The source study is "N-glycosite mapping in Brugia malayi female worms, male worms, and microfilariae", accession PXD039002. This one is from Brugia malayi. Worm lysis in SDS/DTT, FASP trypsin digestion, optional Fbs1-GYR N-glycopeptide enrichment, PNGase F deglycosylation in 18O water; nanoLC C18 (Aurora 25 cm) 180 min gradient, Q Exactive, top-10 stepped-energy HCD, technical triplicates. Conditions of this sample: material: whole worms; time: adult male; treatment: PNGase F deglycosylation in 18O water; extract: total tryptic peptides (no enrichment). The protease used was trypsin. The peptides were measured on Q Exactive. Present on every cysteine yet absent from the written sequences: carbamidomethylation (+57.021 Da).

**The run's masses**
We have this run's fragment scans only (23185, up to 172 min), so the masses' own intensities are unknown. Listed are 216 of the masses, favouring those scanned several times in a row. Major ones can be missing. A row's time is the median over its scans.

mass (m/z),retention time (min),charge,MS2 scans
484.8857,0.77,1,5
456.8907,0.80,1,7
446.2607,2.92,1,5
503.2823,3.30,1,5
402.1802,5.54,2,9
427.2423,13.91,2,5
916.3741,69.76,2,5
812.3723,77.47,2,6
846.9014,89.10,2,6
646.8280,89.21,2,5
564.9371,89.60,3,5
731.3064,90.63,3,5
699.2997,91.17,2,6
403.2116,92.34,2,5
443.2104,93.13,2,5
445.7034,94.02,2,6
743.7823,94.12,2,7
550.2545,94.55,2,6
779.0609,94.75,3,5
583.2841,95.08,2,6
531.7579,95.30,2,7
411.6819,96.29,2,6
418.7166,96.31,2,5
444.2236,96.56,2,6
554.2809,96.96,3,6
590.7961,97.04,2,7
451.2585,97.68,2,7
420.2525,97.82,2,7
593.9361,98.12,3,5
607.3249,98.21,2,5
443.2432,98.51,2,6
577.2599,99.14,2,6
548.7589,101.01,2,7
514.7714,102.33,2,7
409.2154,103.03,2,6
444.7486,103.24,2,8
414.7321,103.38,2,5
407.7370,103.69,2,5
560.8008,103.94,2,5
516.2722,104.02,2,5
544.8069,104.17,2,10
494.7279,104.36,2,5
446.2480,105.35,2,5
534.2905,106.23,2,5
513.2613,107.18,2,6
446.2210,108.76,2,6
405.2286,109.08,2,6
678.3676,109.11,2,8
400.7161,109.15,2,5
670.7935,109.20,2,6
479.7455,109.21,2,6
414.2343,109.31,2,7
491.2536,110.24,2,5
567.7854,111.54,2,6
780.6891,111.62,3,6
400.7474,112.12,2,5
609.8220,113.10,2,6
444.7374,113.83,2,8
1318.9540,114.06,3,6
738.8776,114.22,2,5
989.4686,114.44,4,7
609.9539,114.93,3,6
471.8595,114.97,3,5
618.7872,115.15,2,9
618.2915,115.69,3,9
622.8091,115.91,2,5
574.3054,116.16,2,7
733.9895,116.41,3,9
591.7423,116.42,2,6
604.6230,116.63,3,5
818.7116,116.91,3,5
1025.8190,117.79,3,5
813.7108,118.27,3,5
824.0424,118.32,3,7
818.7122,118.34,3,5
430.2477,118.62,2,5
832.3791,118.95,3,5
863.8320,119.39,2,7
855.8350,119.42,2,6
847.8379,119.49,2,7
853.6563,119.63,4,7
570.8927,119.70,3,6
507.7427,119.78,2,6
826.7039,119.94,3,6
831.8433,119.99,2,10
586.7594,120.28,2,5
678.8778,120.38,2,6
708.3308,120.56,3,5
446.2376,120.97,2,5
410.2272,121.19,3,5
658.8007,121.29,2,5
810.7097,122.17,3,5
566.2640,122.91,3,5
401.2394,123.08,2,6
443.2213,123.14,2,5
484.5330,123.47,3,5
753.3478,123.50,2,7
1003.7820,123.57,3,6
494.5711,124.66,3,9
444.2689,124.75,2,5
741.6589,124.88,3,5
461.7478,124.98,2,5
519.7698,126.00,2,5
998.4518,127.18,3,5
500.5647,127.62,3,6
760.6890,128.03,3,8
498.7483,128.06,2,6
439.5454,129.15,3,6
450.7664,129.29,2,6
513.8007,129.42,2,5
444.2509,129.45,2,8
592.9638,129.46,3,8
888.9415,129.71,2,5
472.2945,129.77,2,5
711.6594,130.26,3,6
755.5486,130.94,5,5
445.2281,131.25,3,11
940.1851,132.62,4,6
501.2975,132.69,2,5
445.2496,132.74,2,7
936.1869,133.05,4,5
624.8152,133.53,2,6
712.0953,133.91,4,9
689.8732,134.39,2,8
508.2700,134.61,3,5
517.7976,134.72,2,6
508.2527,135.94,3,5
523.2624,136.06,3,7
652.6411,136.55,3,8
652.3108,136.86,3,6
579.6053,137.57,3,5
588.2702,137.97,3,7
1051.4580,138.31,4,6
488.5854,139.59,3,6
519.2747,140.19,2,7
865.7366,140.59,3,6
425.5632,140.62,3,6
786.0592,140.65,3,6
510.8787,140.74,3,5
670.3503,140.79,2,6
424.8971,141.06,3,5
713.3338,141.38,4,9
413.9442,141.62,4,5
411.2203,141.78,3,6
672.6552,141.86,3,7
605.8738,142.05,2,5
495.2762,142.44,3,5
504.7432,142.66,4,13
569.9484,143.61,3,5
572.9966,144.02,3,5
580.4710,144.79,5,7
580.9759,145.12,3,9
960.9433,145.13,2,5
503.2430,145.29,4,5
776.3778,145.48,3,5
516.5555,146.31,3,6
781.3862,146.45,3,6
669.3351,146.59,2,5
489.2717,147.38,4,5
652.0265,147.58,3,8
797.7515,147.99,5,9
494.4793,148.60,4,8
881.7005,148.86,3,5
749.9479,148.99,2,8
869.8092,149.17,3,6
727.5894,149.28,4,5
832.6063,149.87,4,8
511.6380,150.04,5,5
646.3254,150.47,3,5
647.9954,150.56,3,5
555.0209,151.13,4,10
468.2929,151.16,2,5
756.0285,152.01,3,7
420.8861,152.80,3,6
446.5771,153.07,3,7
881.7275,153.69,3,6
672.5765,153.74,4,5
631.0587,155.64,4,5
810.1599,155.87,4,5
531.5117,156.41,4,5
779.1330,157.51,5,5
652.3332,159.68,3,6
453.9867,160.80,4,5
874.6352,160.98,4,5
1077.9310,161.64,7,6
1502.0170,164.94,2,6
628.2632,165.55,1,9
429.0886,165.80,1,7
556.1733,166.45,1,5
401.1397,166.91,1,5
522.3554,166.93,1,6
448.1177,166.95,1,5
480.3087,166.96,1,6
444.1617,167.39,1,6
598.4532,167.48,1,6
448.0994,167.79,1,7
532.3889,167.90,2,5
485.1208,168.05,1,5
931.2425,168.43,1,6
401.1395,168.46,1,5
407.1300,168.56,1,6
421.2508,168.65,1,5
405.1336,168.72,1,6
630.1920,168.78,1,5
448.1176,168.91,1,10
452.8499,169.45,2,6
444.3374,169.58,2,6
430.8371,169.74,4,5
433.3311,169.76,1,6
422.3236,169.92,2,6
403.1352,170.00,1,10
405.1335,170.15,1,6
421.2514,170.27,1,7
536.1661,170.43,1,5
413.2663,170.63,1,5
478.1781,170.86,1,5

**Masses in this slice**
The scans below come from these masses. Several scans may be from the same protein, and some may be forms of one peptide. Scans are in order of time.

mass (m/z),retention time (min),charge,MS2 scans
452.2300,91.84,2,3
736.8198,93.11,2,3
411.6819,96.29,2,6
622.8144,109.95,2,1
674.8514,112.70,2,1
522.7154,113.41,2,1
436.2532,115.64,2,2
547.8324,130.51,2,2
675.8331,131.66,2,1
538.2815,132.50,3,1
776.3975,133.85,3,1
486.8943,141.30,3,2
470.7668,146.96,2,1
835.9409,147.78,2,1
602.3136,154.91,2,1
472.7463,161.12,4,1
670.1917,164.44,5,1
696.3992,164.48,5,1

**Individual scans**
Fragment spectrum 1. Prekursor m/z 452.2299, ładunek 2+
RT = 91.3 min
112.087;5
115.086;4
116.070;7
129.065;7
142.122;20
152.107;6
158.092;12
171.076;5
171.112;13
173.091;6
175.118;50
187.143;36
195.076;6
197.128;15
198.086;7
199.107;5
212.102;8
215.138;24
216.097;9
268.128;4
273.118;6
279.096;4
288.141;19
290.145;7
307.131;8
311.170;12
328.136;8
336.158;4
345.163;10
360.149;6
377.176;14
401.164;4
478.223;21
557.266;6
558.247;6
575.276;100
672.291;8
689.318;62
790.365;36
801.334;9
Peak annotations:
175.118 → y1 +R
290.145 → y2 +D
377.176 → y3 +S
478.223 → y4 +T
575.276 → y5 +P
288.141 → y5^2
689.318 → y6 +N
345.163 → y6^2
790.365 → y7 +T
215.138 → b2 +IT
158.092 → y1-17
273.118 → y2-17
360.149 → y3-17
557.266 → y5-18
558.247 → y5-17
672.291 → y6-17
336.158 → y6-18^2
197.128 → b2-18
311.170 → b3-18
187.143 → a2
171.112 → int. PT-28
198.086 → int. TN-18
199.107 → int. PT
212.102 → int. NP
216.097 → int. TN
401.164 → int. PTSD
112.087 → imm R-17
Top hit: ITNPTSDR (high, 99%)
Source protein: Major sperm protein (Bm7458, A0A1I9GD48)

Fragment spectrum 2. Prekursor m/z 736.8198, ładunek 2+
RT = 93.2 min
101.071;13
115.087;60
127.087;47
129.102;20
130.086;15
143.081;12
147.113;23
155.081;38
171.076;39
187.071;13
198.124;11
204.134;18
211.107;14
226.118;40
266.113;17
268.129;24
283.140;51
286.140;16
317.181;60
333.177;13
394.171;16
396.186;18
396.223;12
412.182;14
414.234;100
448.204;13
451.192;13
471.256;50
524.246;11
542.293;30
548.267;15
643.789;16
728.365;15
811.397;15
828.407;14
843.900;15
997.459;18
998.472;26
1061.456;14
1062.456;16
Peak annotations: -
Top hit: none found

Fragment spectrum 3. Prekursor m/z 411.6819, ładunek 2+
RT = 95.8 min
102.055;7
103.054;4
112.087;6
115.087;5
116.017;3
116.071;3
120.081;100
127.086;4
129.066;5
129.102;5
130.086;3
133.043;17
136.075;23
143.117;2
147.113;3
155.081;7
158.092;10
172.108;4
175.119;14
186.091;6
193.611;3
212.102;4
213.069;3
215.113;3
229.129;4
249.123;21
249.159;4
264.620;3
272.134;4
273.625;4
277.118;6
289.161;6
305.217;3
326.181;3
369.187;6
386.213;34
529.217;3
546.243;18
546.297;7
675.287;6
Peak annotations:
175.119 → y1 +R
289.161 → y3 +GG
386.213 → y4 +P
193.611 → y4^2
546.243 → y5 +C
273.625 → y5^2
675.287 → y6 +E
277.118 → b2 +FE
158.092 → y1-17
215.113 → y2-17
272.134 → y3-17
369.187 → y4-17
529.217 → y5-17
249.123 → a2
127.086 → int. PG-28
155.081 → int. PG
212.102 → int. PGG
102.055 → imm E
112.087 → imm R-17
120.081 → imm F
133.043 → imm C(cam)
Top hit: FECPGGR (high, 99%)
Source protein: Bm4233, isoform a (bma-scl-11.3, A0A0J9Y762)

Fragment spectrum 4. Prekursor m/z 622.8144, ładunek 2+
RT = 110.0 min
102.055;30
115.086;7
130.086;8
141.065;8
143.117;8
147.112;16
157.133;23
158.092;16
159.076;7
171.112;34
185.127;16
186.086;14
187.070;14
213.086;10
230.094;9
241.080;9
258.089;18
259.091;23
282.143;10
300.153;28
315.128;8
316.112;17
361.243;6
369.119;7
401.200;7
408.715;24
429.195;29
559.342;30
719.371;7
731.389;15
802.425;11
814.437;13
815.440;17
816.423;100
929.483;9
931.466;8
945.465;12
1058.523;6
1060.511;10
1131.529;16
Peak annotations:
147.112 → y1 +K
361.243 → y3 +TL
559.342 → y5 +PT
719.371 → y6 +C
816.423 → y7 +P
408.715 → y7^2
945.465 → y8 +E
1131.529 → y10 +GE
171.112 → b2 +LG
300.153 → b3 +E
429.195 → b4 +E
130.086 → y1-17
282.143 → b3-18
143.117 → a2
401.200 → a4
159.076 → int. GE-28
187.070 → int. GE
230.094 → int. PC-28
241.080 → int. EE-18
258.089 → int. PC
259.091 → int. EE
316.112 → int. GEE
102.055 → imm E
Top hit: LGEEPCPTTLK (high, 99%)
Source protein: Major sperm protein (Bm7458, A0A1I9GD48)

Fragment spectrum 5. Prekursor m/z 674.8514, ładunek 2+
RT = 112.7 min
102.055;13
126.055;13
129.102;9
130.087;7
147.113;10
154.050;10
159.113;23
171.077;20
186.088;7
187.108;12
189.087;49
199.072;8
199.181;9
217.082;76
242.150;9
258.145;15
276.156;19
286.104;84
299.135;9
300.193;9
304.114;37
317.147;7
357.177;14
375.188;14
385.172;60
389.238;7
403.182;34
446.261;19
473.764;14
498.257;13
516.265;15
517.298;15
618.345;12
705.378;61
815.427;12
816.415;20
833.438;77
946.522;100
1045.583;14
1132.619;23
Peak annotations:
147.113 → y1 +K
276.156 → y2 +E
389.238 → y3 +I
446.261 → y4 +G
517.298 → y5 +A
618.345 → y6 +T
705.378 → y7 +S
833.438 → y8 +Q
946.522 → y9 +I
473.764 → y9^2
1045.583 → y10 +V
1132.619 → y11 +S
217.082 → b2 +SE
304.114 → b3 +S
403.182 → b4 +V
516.265 → b5 +I
129.102 → y1-18
130.087 → y1-17
258.145 → y2-18
815.427 → y8-18
816.415 → y8-17
199.072 → b2-18
286.104 → b3-18
385.172 → b4-18
498.257 → b5-18
189.087 → a2
375.188 → a4
159.113 → int. SV-28
187.108 → int. SV
242.150 → int. IQ
299.135 → int. QST-18
300.193 → int. SVI
317.147 → int. QST
102.055 → imm E
Top hit: SESVIQSTAGIEK (high, 99%)
Source protein: Bm10847, isoform a (Bm1_45095, A0A0K0IPQ8)

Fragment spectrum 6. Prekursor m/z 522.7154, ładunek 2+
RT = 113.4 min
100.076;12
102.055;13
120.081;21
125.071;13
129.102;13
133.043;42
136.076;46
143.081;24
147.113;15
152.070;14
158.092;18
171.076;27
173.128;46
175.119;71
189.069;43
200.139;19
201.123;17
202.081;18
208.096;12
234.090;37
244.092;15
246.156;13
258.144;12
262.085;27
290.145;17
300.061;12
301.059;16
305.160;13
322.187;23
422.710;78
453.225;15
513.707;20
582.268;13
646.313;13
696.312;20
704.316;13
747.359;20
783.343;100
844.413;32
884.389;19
Peak annotations:
175.119 → y1 +R
322.187 → y2 +F
453.225 → y3 +M
582.268 → y4 +E
696.312 → y5 +N
783.343 → y6 +S
884.389 → y7 +T
262.085 → b2 +CT
158.092 → y1-17
305.160 → y2-17
133.043 → a1
234.090 → a2
513.707 → precursor-18^2
202.081 → int. SN
244.092 → int. NE
102.055 → imm E
120.081 → imm F
Top hit: CTSNEMFR (high, 99%)
Source protein: Major sperm protein (Bm7458, A0A1I9GD48)

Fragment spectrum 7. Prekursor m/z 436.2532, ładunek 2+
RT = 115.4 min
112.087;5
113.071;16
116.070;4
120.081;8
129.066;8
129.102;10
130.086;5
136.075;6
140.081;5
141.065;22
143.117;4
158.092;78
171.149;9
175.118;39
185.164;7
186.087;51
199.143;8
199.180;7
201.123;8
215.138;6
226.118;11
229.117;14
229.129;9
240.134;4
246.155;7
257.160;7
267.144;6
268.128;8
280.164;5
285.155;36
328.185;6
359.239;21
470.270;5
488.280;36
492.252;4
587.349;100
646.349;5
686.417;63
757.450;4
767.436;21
Peak annotations:
175.118 → y1 +R
246.155 → y2 +A
359.239 → y3 +I
488.280 → y4 +E
587.349 → y5 +V
686.417 → y6 +V
757.450 → y7 +A
186.087 → b2 +NA
285.155 → b3 +V
229.129 → y2-17
470.270 → y4-18
267.144 → b3-18
268.128 → b3-17
158.092 → a2
257.160 → a3
171.149 → int. VV-28
199.143 → int. VV
201.123 → int. VE-28
229.117 → int. VE
328.185 → int. VVE
112.087 → imm R-17
Top hit: NAVVEIAR (high, 99%)
Source protein: BMA-PAT-4 (bma-pat-4, A0A0H5S8R0)

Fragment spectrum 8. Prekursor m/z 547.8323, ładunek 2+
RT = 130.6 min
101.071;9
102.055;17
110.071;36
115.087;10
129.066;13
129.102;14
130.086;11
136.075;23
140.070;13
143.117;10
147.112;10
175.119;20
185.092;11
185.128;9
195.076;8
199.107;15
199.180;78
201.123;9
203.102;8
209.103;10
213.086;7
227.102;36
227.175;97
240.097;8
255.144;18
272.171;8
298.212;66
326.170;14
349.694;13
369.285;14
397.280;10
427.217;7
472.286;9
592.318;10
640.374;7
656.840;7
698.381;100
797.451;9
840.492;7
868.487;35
Peak annotations:
175.119 → y1 +R
272.171 → y2 +P
472.286 → y4 +VT
698.381 → y6 +PE
349.694 → y6^2
797.451 → y7 +V
868.487 → y8 +A
227.175 → b2 +IL
298.212 → b3 +A
397.280 → b4 +V
255.144 → y2-17
199.180 → a2
369.285 → a4
185.128 → int. LA
199.107 → int. TP
201.123 → int. VT
227.102 → int. PE
326.170 → int. VPE
427.217 → int. PEVT
102.055 → imm E
Top hit: ILAVPEVTPR (high, 99%)
Source protein: BMA-PAT-4 (bma-pat-4, A0A0H5S8R0)

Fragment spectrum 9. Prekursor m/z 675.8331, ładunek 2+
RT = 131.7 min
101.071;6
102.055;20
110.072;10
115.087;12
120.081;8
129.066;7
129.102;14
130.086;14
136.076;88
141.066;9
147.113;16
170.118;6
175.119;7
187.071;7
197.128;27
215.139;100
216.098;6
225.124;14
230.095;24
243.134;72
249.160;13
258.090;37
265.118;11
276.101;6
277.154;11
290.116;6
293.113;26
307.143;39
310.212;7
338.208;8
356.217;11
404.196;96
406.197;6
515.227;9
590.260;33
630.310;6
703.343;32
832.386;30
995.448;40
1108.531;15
Peak annotations:
147.113 → y1 +K
307.143 → y2 +C
404.196 → y3 +P
590.260 → y5 +GE
703.343 → y6 +L
832.386 → y7 +E
995.448 → y8 +Y
1108.531 → y9 +I
243.134 → b2 +EL
356.217 → b3 +I
129.102 → y1-18
130.086 → y1-17
290.116 → y2-17
515.227 → y4-18
225.124 → b2-18
338.208 → b3-18
630.310 → b5-18
102.055 → a1
215.139 → a2
187.071 → int. GE
230.095 → int. PC-28
249.160 → int. IY-28
258.090 → int. PC
265.118 → int. YE-28
277.154 → int. IY
293.113 → int. YE
406.197 → int. IYE
136.076 → imm Y
Top hit: ELIYELGEPCK (high, 99%)
Source protein: Bm4233, isoform a (bma-scl-11.3, A0A0J9Y762)

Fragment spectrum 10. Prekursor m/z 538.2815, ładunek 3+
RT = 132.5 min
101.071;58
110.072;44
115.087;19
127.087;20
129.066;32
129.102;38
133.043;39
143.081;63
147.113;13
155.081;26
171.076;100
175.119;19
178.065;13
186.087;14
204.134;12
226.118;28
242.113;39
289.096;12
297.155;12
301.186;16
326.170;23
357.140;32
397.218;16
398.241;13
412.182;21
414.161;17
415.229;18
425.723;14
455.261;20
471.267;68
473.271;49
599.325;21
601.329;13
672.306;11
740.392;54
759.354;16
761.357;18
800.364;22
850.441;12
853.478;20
Peak annotations:
175.119 → y1 +R
471.267 → y4 +PQA
599.325 → y5 +Q
759.354 → y6 +C
415.229 → b4
740.392 → b7 +PLD
853.478 → b8 +I
297.155 → b3-17
397.218 → b4-18
326.170 → int. PLD
101.071 → imm Q
133.043 → imm C(cam)
Top hit: KGQTPLDICQPQAR with an M+1 precursor (fairly high, 90%)
Source protein: BMA-PAT-4 (bma-pat-4, A0A0H5S8R0)

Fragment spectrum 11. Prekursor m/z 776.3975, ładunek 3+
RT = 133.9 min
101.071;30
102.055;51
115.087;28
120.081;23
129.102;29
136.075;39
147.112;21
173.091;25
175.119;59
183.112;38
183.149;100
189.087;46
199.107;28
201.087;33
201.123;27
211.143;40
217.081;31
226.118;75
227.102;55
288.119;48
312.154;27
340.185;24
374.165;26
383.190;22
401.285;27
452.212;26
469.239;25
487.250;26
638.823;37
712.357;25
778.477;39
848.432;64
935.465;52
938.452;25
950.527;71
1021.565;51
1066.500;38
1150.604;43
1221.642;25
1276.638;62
Peak annotations:
147.112 → y1 +K
848.432 → y8
935.465 → y9 +S
1066.500 → y10 +M
1276.638 → y12 +PI
638.823 → y12^2
189.087 → b2 +TS
374.165 → b4 +GQ
487.250 → b5 +L
712.357 → b7 +PQ
938.452 → b9 +PE
129.102 → y1-18
201.123 → y2-17
469.239 → b5-18
340.185 → int. PEI
452.212 → int. PQPE
101.071 → imm Q
102.055 → imm E
Top hit: TSGQLPQPEIPIMSPTTTETAK (fairly high, 90%)
Source protein: Bm10847, isoform a (Bm1_45095, A0A0K0IPQ8)
Another precursor seems to contribute: ISEAEAGDYTIIIR (2+), giving y1 175.119, y3 401.285, y6 778.477, y8 950.527, y9 1021.565, y10 1150.604, y11 1221.642

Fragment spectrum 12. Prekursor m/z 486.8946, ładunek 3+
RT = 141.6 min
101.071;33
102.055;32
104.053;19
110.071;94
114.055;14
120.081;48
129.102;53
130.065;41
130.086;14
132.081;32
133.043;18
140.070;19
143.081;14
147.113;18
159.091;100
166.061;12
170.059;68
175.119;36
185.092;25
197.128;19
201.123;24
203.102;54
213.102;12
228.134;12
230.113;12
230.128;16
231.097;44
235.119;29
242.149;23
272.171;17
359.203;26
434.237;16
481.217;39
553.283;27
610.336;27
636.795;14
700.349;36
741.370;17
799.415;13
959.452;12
Peak annotations:
175.119 → y1 +R
272.171 → y2 +P
359.203 → y3 +S
553.283 → y5 +GH
700.349 → y6 +F
799.415 → y7 +V
959.452 → y8 +C
636.795 → y11^2 +ANQ
230.128 → a2
481.217 → precursor-17^3
185.092 → int. SP
101.071 → imm Q
110.071 → imm H
120.081 → imm F
133.043 → imm C(cam)
159.091 → imm W
Top hit: WANQCVFGHSPR (high, 99%)
Source protein: Bm4233, isoform a (bma-scl-11.3, A0A0J9Y762)

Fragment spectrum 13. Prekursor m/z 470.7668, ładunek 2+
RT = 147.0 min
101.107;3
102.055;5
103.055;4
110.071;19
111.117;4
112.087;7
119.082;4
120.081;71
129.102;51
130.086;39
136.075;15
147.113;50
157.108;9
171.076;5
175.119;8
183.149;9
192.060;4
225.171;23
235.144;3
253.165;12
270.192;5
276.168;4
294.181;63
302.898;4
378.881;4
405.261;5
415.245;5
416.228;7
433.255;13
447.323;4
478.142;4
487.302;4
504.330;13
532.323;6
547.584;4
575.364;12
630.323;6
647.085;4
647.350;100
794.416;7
Peak annotations:
147.113 → y1 +K
294.181 → y2 +F
270.192 → b2 +RL
433.255 → b3 +Y
532.323 → b4 +V
647.350 → b5 +D
794.416 → b6 +F
129.102 → y1-18
130.086 → y1-17
276.168 → y2-18
253.165 → b2-17
415.245 → b3-18
416.228 → b3-17
630.323 → b5-17
405.261 → a3
504.330 → a4
101.107 → imm K
112.087 → imm R-17
120.081 → imm F
136.075 → imm Y
Top hit: RLYVDFK (high, 99%)
Source protein: Major sperm protein (Bm7458, A0A1I9GD48)

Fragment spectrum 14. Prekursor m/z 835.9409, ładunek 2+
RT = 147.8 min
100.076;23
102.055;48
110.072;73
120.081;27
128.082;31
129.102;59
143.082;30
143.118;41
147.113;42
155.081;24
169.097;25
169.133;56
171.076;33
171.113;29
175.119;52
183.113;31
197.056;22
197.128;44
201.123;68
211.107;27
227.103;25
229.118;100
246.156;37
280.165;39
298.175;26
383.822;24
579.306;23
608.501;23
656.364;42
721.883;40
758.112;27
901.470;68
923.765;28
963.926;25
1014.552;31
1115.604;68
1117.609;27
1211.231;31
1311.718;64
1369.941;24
Peak annotations:
175.119 → y1 +R
246.156 → y2 +A
901.470 → y9
1014.552 → y10 +I
1115.604 → y11 +T
1311.718 → y13 +PV
656.364 → y13^2
721.883 → y14^2 +M
229.118 → b2 +VE
211.107 → b2-18
201.123 → a2
280.165 → int. PVT-18
298.175 → int. PVT
102.055 → imm E
Top hit: VEMPVTIDAVAGLEAR (fairly high, 90%)
Source protein: Adenine phosphoribosyltransferase (Bm13892, A0A0K0IZE9)

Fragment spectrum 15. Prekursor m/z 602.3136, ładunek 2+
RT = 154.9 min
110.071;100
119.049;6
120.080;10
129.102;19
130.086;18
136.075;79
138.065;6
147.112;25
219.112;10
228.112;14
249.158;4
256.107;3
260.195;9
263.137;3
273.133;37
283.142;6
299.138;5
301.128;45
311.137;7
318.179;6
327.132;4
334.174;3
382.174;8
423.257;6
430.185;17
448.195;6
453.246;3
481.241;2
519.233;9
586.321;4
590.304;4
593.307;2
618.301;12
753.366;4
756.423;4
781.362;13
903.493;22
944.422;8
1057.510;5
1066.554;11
Peak annotations:
147.112 → y1 +K
260.195 → y2 +I
423.257 → y3 +Y
586.321 → y4 +Y
756.423 → y6 +AV
903.493 → y7 +F
1066.554 → y8 +Y
301.128 → b2 +HY
448.195 → b3 +F
519.233 → b4 +A
618.301 → b5 +V
781.362 → b6 +Y
944.422 → b7 +Y
1057.510 → b8 +I
129.102 → y1-18
130.086 → y1-17
430.185 → b3-18
273.133 → a2
590.304 → a5
753.366 → a6
593.307 → precursor-18^2
219.112 → int. FA
263.137 → int. VY
283.142 → int. YF-28
299.138 → int. YY-28
311.137 → int. YF
318.179 → int. FAV
327.132 → int. YY
334.174 → int. AVY
382.174 → int. YFA
481.241 → int. YFAV
110.071 → imm H
120.080 → imm F
136.075 → imm Y
Top hit: HYFAVYYIK (high, 99%)
Source protein: Major sperm protein (Bm7458, A0A1I9GD48)

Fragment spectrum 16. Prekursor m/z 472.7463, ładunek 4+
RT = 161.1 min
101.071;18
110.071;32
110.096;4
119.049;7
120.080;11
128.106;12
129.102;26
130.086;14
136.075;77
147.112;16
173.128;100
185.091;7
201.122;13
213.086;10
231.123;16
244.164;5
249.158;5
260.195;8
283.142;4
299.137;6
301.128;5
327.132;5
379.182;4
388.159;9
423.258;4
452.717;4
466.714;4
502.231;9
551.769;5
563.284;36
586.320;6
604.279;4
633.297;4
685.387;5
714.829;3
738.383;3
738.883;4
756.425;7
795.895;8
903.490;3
Relative to scan 15, the neutral mass is about 684.34 Da heavier. The peaks in common include that scan's y1, y2, y3, y4, y6 and y7.
Peak annotations:
147.112 → y1 +K
260.195 → y2 +I
423.258 → y3 +Y
586.320 → y4 +Y
685.387 → y5 +V
756.425 → y6 +A
903.490 → y7 +F
738.383 → y12^2
795.895 → y13^2 +D
563.284 → y14^3 +P
201.122 → b2 +TV
129.102 → y1-18
130.086 → y1-17
173.128 → a2
185.091 → int. PD-28
213.086 → int. PD
299.137 → int. YY-28
301.128 → int. HY
327.132 → int. YY
110.071 → imm H
120.080 → imm F
136.075 → imm Y
738.883 → y12^2 M+1
Top hit: TVPDSGKHYFAVYYIK (high, 99%)
Source protein: Major sperm protein (Bm7458, A0A1I9GD48)

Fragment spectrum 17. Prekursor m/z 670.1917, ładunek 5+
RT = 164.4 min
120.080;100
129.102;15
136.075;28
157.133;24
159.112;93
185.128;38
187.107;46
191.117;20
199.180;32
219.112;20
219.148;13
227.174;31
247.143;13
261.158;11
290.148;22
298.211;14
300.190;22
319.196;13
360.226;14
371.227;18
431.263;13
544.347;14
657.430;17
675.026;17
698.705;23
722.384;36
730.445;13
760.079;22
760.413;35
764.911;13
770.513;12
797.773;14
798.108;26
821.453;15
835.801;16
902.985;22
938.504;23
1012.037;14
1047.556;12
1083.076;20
Peak annotations:
319.196 → y3 +ATK
764.911 → y13^2
821.453 → y14^2 +L
902.985 → y15^2 +Y
938.504 → y16^2 +A
1012.037 → y17^2 +F
675.026 → y17^3
1047.556 → y18^2 +A
698.705 → y18^3
1083.076 → y19^2 +A
722.384 → y19^3
760.079 → y20^3 +I
797.773 → y21^3 +L
187.107 → b2 +SV
300.190 → b3 +I
371.227 → b4 +A
730.445 → b7 +IFV
129.102 → y1-18
159.112 → a2
157.133 → int. IA-28
185.128 → int. IA
191.117 → int. AF-28
199.180 → int. LL-28
219.112 → int. AF
219.148 → int. FV-28
227.174 → int. LL
247.143 → int. FV
261.158 → int. IF
290.148 → int. AAF
298.211 → int. IAI
360.226 → int. IFV
431.263 → int. AIFV
120.080 → imm F
136.075 → imm Y
760.413 → y20^3 M+1
798.108 → y21^3 M+1
Top hit: SVIAIFVLLLIAAFAYLNFAKLRHEVDATK (fairly high, 90%)
Source protein: Bm10847, isoform a (Bm1_45095, A0A0K0IPQ8)

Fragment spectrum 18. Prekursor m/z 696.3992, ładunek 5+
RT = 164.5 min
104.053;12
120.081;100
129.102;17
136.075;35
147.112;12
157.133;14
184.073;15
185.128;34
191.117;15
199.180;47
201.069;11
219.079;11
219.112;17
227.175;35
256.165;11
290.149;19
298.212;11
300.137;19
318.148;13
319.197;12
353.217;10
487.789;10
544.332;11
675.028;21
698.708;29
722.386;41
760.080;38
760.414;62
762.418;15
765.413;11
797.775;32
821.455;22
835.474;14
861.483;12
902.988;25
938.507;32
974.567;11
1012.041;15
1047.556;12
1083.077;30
Against scan 17, the neutral mass is about 131.04 Da heavier. Shared peaks include scan 17's y17^2, y17^3, y18^2, y18^3, y19^2, y19^3, y20^3 and y21^3. Shifted by that mass: scan 17's b2 to 318.148 (b3 here), b7 to 861.483 (b8 here).
Peak annotations:
147.112 → y1 +K
319.197 → y3 +AT
821.455 → y14^2
902.988 → y15^2 +Y
938.507 → y16^2 +A
1012.041 → y17^2 +F
675.028 → y17^3
1047.556 → y18^2 +A
698.708 → y18^3
1083.077 → y19^2 +A
722.386 → y19^3
760.080 → y20^3 +I
797.775 → y21^3 +L
835.474 → y22^3 +L
219.079 → b2 +MS
318.148 → b3 +V
762.418 → b7
861.483 → b8 +V
974.567 → b9 +L
129.102 → y1-18
201.069 → b2-18
300.137 → b3-18
290.149 → a3
157.133 → int. IA-28
185.128 → int. IA
191.117 → int. AF-28
199.180 → int. LL-28
219.112 → int. AF
227.175 → int. LL
256.165 → int. IAA
298.212 → int. IAI
104.053 → imm M
120.081 → imm F
136.075 → imm Y
760.414 → y20^3 M+1
Top hit: MSVIAIFVLLLIAAFAYLNFAKLRHEVDATK (high, 99%)
Source protein: Bm10847, isoform a (Bm1_45095, A0A0K0IPQ8)

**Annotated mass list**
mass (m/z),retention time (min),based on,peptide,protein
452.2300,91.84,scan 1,ITNPTSDR,Major sperm protein (A0A1I9GD48)
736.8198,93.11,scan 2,unlabelled,-
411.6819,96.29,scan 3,FECPGGR,bma-scl-11.3
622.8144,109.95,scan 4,LGEEPCPTTLK,Major sperm protein (A0A1I9GD48)
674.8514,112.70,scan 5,SESVIQSTAGIEK,"Bm10847, isoform a (A0A0K0IPQ8)"
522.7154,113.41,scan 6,CTSNEMFR,Major sperm protein (A0A1I9GD48)
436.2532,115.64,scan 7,NAVVEIAR,bma-pat-4
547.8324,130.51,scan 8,ILAVPEVTPR,bma-pat-4
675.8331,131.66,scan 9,ELIYELGEPCK,bma-scl-11.3
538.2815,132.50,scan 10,KGQTPLDICQPQAR with an M+1 precursor,bma-pat-4
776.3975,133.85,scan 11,TSGQLPQPEIPIMSPTTTETAK,"Bm10847, isoform a (A0A0K0IPQ8)"
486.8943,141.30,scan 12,WANQCVFGHSPR,bma-scl-11.3
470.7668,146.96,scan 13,RLYVDFK,Major sperm protein (A0A1I9GD48)
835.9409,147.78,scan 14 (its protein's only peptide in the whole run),VEMPVTIDAVAGLEAR,Adenine phosphoribosyltransferase (A0A0K0IZE9) (rests on one peptide)
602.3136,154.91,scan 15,HYFAVYYIK,Major sperm protein (A0A1I9GD48)
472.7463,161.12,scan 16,TVPDSGKHYFAVYYIK,Major sperm protein (A0A1I9GD48)
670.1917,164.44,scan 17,SVIAIFVLLLIAAFAYLNFAKLRHEVDATK,"Bm10847, isoform a (A0A0K0IPQ8)"
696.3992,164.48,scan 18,MSVIAIFVLLLIAAFAYLNFAKLRHEVDATK,"Bm10847, isoform a (A0A0K0IPQ8)"

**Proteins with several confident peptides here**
- Scans 1, 4, 6, 13, 15 and 16: 6 peptides of Major sperm protein (Bm7458, A0A1I9GD48). These scans cover residues 21-39, 46-53, 78-93 and 117-123 of its 207 residues.
- Scans 3, 9 and 12: 3 peptides of Bm4233, isoform a (bma-scl-11.3, A0A0J9Y762). These scans cover residues 18-24, 79-90 and 192-202 of its 221 residues.
- Scans 5, 11, 17 and 18: 4 peptides of Bm10847, isoform a (Bm1_45095, A0A0K0IPQ8). These scans cover residues 1-44 and 158-179 of its 255 residues.
- Scans 7, 8 and 10: 3 peptides of BMA-PAT-4 (bma-pat-4, A0A0H5S8R0). These scans cover residues 149-170 and 238-247 of its 467 residues.